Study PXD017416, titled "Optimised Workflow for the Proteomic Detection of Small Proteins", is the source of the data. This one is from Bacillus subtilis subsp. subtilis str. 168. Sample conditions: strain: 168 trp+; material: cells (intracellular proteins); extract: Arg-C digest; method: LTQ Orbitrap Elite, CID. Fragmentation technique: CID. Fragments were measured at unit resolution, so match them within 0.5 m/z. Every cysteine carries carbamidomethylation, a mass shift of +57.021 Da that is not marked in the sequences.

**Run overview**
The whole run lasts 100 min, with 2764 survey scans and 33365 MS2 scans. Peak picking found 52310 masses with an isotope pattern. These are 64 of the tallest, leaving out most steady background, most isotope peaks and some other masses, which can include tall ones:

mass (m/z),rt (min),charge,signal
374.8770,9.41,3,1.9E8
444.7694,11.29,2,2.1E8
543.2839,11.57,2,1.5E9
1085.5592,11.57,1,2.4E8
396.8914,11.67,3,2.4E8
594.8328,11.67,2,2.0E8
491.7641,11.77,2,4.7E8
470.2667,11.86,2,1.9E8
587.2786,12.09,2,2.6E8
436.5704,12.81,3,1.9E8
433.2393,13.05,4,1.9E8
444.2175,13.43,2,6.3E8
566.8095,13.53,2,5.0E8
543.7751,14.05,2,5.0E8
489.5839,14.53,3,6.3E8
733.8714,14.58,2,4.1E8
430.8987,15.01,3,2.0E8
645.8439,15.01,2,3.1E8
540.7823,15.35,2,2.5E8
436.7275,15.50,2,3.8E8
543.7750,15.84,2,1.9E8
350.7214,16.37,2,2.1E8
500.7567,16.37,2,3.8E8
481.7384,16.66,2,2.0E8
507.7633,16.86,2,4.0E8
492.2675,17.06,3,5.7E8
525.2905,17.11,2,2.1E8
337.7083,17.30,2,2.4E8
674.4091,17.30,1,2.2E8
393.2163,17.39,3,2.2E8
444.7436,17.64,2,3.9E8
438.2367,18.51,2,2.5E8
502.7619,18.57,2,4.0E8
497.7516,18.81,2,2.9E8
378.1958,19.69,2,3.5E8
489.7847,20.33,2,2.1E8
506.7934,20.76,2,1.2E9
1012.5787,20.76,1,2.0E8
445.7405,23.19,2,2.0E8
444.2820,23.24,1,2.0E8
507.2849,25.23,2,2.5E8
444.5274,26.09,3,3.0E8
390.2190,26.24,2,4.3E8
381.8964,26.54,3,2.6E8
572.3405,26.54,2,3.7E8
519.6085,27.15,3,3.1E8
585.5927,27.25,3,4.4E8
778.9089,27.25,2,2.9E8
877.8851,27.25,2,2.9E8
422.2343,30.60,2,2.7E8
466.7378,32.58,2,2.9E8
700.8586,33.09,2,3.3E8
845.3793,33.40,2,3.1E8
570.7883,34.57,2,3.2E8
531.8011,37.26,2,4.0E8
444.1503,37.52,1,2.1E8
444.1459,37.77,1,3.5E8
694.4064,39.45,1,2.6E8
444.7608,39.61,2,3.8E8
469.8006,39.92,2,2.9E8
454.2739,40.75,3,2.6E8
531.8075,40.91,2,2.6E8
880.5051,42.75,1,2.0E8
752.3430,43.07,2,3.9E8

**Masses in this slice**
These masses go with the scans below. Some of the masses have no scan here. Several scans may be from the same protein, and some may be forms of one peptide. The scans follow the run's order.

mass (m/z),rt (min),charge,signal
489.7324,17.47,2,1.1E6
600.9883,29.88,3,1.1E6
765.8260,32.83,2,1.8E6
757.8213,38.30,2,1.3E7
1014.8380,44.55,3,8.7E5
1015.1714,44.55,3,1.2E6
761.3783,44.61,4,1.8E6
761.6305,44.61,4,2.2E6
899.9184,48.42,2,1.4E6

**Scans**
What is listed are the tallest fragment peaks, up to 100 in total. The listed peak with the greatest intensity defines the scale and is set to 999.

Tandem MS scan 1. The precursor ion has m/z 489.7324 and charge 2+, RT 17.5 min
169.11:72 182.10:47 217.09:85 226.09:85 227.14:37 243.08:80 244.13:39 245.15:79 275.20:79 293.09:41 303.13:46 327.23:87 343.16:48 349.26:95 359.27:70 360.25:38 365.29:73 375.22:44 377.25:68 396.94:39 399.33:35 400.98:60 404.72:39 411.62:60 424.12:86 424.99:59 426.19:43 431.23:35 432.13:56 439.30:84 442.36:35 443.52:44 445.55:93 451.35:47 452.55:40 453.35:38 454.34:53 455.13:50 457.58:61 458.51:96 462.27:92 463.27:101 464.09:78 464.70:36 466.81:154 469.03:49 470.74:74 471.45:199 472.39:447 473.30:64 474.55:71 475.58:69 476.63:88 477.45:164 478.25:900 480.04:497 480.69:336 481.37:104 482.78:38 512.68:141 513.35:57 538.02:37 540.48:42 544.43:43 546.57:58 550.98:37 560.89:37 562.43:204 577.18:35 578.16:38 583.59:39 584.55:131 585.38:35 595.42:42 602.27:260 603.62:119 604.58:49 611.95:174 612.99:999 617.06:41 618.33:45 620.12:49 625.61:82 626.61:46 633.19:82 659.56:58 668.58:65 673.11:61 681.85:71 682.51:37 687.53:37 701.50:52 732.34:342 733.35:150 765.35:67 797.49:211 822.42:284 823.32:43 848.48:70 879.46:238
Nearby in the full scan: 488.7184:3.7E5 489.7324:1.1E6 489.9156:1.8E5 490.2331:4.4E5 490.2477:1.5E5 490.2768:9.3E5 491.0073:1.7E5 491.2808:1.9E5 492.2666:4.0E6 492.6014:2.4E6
Peptide: VGGYYKEY 99%
From: Uncharacterized protein YozC (yozC, O31848)
Peak labels:
  182.10 y1
  439.30 y3
  602.27 y4
  765.35 y5
  822.42 y6
  879.46 y7
  377.25 b4
  797.49 b7
  359.27 b4-H2O
  480.69 prec-H2O++
  823.32 y6 iso1

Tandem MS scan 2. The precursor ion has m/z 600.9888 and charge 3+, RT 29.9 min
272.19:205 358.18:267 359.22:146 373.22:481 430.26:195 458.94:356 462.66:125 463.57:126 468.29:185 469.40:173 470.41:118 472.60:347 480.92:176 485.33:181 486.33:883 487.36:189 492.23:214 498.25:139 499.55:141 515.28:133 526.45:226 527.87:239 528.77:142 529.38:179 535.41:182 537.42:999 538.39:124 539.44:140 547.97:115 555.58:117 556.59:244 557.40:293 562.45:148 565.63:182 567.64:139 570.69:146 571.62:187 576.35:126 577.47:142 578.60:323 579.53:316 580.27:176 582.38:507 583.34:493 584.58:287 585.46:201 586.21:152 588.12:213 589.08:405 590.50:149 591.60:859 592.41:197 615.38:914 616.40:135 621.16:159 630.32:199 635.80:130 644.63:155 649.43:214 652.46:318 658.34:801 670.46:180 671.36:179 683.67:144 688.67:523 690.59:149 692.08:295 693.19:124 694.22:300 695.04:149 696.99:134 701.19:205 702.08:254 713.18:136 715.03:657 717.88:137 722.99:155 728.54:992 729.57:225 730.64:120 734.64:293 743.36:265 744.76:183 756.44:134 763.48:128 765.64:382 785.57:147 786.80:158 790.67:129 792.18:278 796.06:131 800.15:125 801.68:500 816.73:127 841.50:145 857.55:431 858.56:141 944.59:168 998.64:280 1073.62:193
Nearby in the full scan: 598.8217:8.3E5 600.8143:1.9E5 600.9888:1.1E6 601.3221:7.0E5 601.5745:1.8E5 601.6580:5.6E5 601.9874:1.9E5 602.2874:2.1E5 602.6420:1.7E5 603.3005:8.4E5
Peptide: AKIKDDCIELELTPR 50%; AKIKDDCLELELTPR 50%
I/L variants: identical fragment masses.
From: Immunity protein WapI (wapI, Q07836)
Peak labels (top candidate):
  272.19 y2
  373.22 y3
  486.33 y4
  615.38 y5
  728.54 y6
  857.55 y7
  801.68 y13++
  944.59 b8
  472.60 b8++
  1073.62 b9
  537.42 b9++
  658.34 b11++
  715.03 b12++
  765.64 b13++
  468.29 y4-H2O
  487.36 y4 iso1
  616.40 y5 iso1
  729.57 y6 iso1
  858.56 y7 iso1

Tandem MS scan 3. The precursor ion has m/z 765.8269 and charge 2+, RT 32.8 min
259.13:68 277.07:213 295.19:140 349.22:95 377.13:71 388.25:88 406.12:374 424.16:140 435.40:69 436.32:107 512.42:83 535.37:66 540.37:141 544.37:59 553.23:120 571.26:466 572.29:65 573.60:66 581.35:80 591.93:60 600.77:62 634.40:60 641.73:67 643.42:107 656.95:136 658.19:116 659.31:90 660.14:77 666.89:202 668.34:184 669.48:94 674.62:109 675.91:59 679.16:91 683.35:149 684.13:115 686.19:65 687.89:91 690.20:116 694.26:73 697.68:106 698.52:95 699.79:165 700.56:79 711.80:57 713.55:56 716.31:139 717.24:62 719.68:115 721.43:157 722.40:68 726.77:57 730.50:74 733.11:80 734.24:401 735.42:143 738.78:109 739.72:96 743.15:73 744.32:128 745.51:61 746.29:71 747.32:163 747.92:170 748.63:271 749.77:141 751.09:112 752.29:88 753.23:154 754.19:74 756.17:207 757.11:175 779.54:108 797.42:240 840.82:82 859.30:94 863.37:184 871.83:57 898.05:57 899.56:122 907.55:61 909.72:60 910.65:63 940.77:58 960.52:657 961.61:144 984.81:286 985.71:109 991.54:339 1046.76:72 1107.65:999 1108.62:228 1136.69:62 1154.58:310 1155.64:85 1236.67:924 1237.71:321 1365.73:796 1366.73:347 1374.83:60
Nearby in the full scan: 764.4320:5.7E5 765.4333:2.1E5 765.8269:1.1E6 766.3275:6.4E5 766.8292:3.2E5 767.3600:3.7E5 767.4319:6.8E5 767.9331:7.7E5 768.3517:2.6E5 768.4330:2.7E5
Against scan 1, the neutral mass is about 552.19 Da heavier. Recurring here: that scan's b4 and b7. Shifted by that mass: that scan's y1 to 734.24 (y5 here), y3 to 991.54 (y7 here), y4 to 1154.58 (y8 here).
Peptide: VGGYYKEYFEEM(ox) 99%
From: Uncharacterized protein YozC (yozC, O31848)
Peak labels:
  295.19 y2
  424.16 y3
  571.26 y4
  734.24 y5
  863.37 y6
  991.54 y7
  1154.58 y8
  687.89 y10++
  377.13 b4
  540.37 b5
  668.34 b6
  797.42 b7
  960.52 b8
  1107.65 b9
  1236.67 b10
  1365.73 b11
  553.23 y4-H2O
  779.54 b7-H2O
  349.22 a4
  716.31 y5-H2O or y11++
  572.29 y4 iso1
  669.48 b6 iso1
  735.42 y5 iso1
  961.61 b8 iso1
  1108.62 b9 iso1
  1155.64 y8 iso1
  1237.71 b10 iso1
  1366.73 b11 iso1

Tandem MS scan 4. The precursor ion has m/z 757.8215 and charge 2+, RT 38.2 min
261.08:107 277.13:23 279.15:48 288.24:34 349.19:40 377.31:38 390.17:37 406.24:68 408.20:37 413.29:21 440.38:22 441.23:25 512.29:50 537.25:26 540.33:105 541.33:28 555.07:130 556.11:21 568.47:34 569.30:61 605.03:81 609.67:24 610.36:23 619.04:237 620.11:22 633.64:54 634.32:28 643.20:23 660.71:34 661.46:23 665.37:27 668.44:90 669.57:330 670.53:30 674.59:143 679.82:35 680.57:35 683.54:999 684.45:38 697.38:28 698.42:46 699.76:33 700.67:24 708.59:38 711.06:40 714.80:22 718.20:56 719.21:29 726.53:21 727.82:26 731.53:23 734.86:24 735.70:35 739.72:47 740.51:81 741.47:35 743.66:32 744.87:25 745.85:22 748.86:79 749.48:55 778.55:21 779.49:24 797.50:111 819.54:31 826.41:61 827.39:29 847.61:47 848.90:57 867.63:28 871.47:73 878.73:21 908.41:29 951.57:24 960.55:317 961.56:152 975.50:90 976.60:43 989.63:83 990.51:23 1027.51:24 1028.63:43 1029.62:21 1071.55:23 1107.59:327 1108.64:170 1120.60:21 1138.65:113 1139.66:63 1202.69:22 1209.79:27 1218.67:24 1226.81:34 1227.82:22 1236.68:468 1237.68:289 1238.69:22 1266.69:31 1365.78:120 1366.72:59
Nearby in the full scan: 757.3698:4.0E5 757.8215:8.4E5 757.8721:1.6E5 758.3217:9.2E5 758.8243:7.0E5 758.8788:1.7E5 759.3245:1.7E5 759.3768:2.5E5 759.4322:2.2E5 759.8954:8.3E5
Against scan 3, this peptide measures about 16.01 Da lighter. The peaks in common include scan 3's b4, b5, b6, b7, b8, b9, b10 and b11. Shifted by that mass: scan 3's y2 to 279.15, y3 to 408.20, y7 to 975.50, y8 to 1138.65.
Peptide: VGGYYKEYFEEM 99%
From: Uncharacterized protein YozC (yozC, O31848)
Peak labels:
  279.15 y2
  408.20 y3
  975.50 y7
  1138.65 y8
  377.31 b4
  540.33 b5
  668.44 b6
  797.50 b7
  960.55 b8
  1107.59 b9
  1236.68 b10
  619.04 b10++
  1365.78 b11
  683.54 b11++
  537.25 y4-H2O
  1120.60 y8-H2O
  779.49 b7-H2O
  1218.67 b10-H2O
  674.59 b11-H2O++
  349.19 a4
  512.29 a5
  541.33 b5 iso1
  961.56 b8 iso1
  976.60 y7 iso1
  1108.64 b9 iso1
  1139.66 y8 iso1
  1237.68 b10 iso1
  1366.72 b11 iso1

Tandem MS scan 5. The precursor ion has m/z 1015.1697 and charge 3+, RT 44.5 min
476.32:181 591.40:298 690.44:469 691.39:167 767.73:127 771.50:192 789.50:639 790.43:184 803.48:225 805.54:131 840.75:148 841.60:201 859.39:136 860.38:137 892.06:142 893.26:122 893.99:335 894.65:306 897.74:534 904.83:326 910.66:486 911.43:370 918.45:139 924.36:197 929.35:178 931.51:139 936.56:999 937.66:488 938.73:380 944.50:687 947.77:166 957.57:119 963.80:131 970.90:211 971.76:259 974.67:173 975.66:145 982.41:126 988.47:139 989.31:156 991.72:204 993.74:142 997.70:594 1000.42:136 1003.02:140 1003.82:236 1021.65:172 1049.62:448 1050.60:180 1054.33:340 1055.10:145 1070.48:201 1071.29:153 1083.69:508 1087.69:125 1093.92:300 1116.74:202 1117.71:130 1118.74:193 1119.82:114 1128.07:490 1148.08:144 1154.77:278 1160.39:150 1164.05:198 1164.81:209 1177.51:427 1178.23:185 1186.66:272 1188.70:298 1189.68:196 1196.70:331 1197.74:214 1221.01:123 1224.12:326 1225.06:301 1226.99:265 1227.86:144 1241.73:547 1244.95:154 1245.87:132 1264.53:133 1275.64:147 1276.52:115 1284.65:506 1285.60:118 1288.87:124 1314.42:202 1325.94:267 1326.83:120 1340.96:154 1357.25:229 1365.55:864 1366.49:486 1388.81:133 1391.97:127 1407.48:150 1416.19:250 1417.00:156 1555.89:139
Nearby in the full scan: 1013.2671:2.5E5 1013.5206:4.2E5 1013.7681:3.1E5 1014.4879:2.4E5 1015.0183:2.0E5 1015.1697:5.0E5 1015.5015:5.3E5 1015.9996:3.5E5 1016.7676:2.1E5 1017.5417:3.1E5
Peptide: VLTPGKEYEVKN(deam)ETEEFLFVVDNTNK 90%
From: Uncharacterized protein YozC (yozC, O31848)
Peak labels:
  476.32 y4
  591.40 y5
  690.44 y6
  789.50 y7
  936.56 y8
  1049.62 y9
  1196.70 y10
  1555.89 y13
  1160.39 y19++
  1288.87 y21++
  1365.55 y23++
  1416.19 y24++
  944.50 y24+++
  1116.74 b10
  1128.07 b19++
  1177.51 b20++
  1284.65 b22++
  771.50 y7-H2O
  691.39 y6 iso1
  790.43 y7 iso1
  937.66 y8 iso1
  1050.60 y9 iso1
  1117.71 b10 iso1
  1197.74 y10 iso1

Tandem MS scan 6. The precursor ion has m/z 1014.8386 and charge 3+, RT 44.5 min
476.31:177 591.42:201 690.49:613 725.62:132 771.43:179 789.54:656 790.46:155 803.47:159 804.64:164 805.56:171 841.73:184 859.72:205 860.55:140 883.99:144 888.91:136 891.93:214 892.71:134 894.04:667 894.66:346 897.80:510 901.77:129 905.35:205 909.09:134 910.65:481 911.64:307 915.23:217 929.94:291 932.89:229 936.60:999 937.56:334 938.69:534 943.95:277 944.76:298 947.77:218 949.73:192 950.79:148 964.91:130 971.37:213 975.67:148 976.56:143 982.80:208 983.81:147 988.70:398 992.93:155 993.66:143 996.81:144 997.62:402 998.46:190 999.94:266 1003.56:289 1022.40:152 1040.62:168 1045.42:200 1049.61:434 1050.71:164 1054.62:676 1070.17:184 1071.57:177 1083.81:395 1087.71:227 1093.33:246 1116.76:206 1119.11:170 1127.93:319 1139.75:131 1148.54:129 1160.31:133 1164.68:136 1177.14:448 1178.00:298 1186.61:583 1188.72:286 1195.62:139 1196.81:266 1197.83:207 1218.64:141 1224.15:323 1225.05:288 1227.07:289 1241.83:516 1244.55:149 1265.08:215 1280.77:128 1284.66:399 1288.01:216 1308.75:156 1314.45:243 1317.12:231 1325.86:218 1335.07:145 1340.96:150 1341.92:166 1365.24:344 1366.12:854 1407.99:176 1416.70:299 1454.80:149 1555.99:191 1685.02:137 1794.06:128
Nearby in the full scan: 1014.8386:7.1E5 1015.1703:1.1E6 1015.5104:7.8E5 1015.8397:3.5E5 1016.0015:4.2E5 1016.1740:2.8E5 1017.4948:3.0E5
Compared with scan 5, this peptide measures about 0.99 Da lighter. Shared peaks include that scan's y5, y6, y7, y8, y9, y10, y13 and y23++.
Peptide: VLTPGKEYEVKNETEEFLFVVDNTNK 99%
From: Uncharacterized protein YozC (yozC, O31848)
Peak labels:
  476.31 y4
  591.42 y5
  690.49 y6
  789.54 y7
  936.60 y8
  1049.61 y9
  1196.81 y10
  1325.86 y11
  1454.80 y12
  1555.99 y13
  1685.02 y14
  1224.15 y20++
  1317.12 y22++
  1365.24 y23++
  910.65 y23+++
  725.62 b7
  1116.76 b10
  859.72 b15++
  997.62 b17++
  1127.93 b19++
  1177.14 b20++
  1227.07 b21++
  894.66 b23+++
  771.43 y7-H2O
  915.23 b16-H2O++
  988.70 b17-H2O++
  790.46 y7 iso1
  937.56 y8 iso1
  1050.71 y9 iso1
  1197.83 y10 iso1

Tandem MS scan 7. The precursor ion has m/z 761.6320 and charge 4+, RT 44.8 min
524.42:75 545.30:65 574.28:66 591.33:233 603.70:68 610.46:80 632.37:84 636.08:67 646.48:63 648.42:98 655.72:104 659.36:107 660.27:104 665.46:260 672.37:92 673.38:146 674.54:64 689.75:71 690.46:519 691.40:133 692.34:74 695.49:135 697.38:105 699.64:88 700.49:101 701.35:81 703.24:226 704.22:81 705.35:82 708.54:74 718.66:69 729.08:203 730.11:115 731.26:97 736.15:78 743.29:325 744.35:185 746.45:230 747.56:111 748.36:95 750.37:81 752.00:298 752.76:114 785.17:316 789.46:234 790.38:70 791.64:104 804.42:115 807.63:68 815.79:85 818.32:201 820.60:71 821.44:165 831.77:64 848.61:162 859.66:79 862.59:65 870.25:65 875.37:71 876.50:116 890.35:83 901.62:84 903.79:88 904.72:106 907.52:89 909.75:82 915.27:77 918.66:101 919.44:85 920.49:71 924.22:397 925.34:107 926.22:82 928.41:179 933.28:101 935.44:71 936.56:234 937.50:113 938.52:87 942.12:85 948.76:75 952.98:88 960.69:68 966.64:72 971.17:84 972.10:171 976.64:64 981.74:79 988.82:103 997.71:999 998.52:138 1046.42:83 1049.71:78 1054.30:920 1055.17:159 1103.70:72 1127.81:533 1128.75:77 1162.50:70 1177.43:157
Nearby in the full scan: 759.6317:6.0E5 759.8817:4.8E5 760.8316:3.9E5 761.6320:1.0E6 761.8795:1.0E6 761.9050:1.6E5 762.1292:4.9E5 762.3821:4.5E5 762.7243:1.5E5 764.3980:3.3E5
Peptide: VLTPGKEYEVKNETEEFLFVVDNTNK isolated at M+1 75%; VLTPGKEYEVKN(deam)ETEEFLFVVDNTNK 15%
Deamidation and a 13C precursor both add about 1 Da.
From: Uncharacterized protein YozC (yozC, O31848)
Peak labels (top candidate):
  591.33 y5
  690.46 y6
  789.46 y7
  936.56 y8
  1049.71 y9
  859.66 b15++
  924.22 b16++
  997.71 b17++
  1054.30 b18++
  1127.81 b19++
  1177.43 b20++
  785.17 b20+++
  574.28 y5-NH3
  708.54 b7-NH3
  691.40 y6 iso1
  790.38 y7 iso1
  937.50 y8 iso1

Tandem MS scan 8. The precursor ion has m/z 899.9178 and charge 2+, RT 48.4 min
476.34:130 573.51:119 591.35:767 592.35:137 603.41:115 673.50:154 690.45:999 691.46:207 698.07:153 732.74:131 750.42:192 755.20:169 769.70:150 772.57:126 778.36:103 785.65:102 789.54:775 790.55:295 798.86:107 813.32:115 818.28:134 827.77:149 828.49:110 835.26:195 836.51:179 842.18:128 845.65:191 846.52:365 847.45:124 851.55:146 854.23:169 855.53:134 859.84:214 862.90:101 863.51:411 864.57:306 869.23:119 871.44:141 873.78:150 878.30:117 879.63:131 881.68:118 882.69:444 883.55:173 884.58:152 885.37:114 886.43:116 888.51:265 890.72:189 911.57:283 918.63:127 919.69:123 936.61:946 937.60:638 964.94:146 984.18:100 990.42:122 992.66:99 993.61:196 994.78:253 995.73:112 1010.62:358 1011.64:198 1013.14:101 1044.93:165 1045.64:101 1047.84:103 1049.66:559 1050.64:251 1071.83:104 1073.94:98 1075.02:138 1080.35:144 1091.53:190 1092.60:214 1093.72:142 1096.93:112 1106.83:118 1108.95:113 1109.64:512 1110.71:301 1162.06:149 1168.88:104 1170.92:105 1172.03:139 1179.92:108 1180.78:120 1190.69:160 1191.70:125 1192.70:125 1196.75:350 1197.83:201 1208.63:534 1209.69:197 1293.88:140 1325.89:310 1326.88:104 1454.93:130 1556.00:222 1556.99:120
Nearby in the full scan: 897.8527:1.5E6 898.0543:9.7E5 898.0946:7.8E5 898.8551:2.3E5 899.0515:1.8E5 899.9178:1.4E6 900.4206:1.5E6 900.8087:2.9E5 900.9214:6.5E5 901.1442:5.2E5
Against scan 6, the neutral mass is about 1243.67 Da lighter. Shared peaks include scan 6's y6, y7, y8, y9, y10, y11, y12 and y13.
Peptide: NETEEFLFVVDNTNK 99%
From: Uncharacterized protein YozC (yozC, O31848)
Peak labels:
  476.34 y4
  591.35 y5
  690.45 y6
  789.54 y7
  936.61 y8
  1049.66 y9
  1196.75 y10
  1325.89 y11
  1454.93 y12
  1556.00 y13
  603.41 b5
  750.42 b6
  863.51 b7
  1010.62 b8
  1109.64 b9
  1208.63 b10
  918.63 y8-H2O
  1092.60 b9-NH3
  1190.69 b10-H2O
  592.35 y5 iso1
  691.46 y6 iso1
  790.55 y7 iso1
  937.60 y8 iso1
  1011.64 b8 iso1
  1050.64 y9 iso1
  1093.72 b9-NH3 iso1
  1110.71 b9 iso1
  1197.83 y10 iso1
  1209.69 b10 iso1
  1326.88 y11 iso1
  1556.99 y13 iso1

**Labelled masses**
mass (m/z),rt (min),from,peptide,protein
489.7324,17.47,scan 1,VGGYYKEY,yozC
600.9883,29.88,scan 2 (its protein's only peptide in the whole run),AKIKDDCIELELTPR (I or L uncertain),wapI (rests on one peptide)
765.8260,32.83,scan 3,VGGYYKEYFEEM(ox),yozC
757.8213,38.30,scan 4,VGGYYKEYFEEM,yozC
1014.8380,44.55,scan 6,VLTPGKEYEVKNETEEFLFVVDNTNK,yozC
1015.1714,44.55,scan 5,VLTPGKEYEVKN(deam)ETEEFLFVVDNTNK,yozC
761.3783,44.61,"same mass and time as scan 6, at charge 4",VLTPGKEYEVKNETEEFLFVVDNTNK,yozC
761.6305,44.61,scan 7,VLTPGKEYEVKNETEEFLFVVDNTNK isolated at M+1 (uncertain),yozC
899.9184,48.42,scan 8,NETEEFLFVVDNTNK,yozC

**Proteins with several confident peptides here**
- Scans 1, 3, 4, 5, 6, 7 and 8: 4 peptides of Uncharacterized protein YozC (yozC, O31848). These scans cover residues 30-67 of its 67 residues.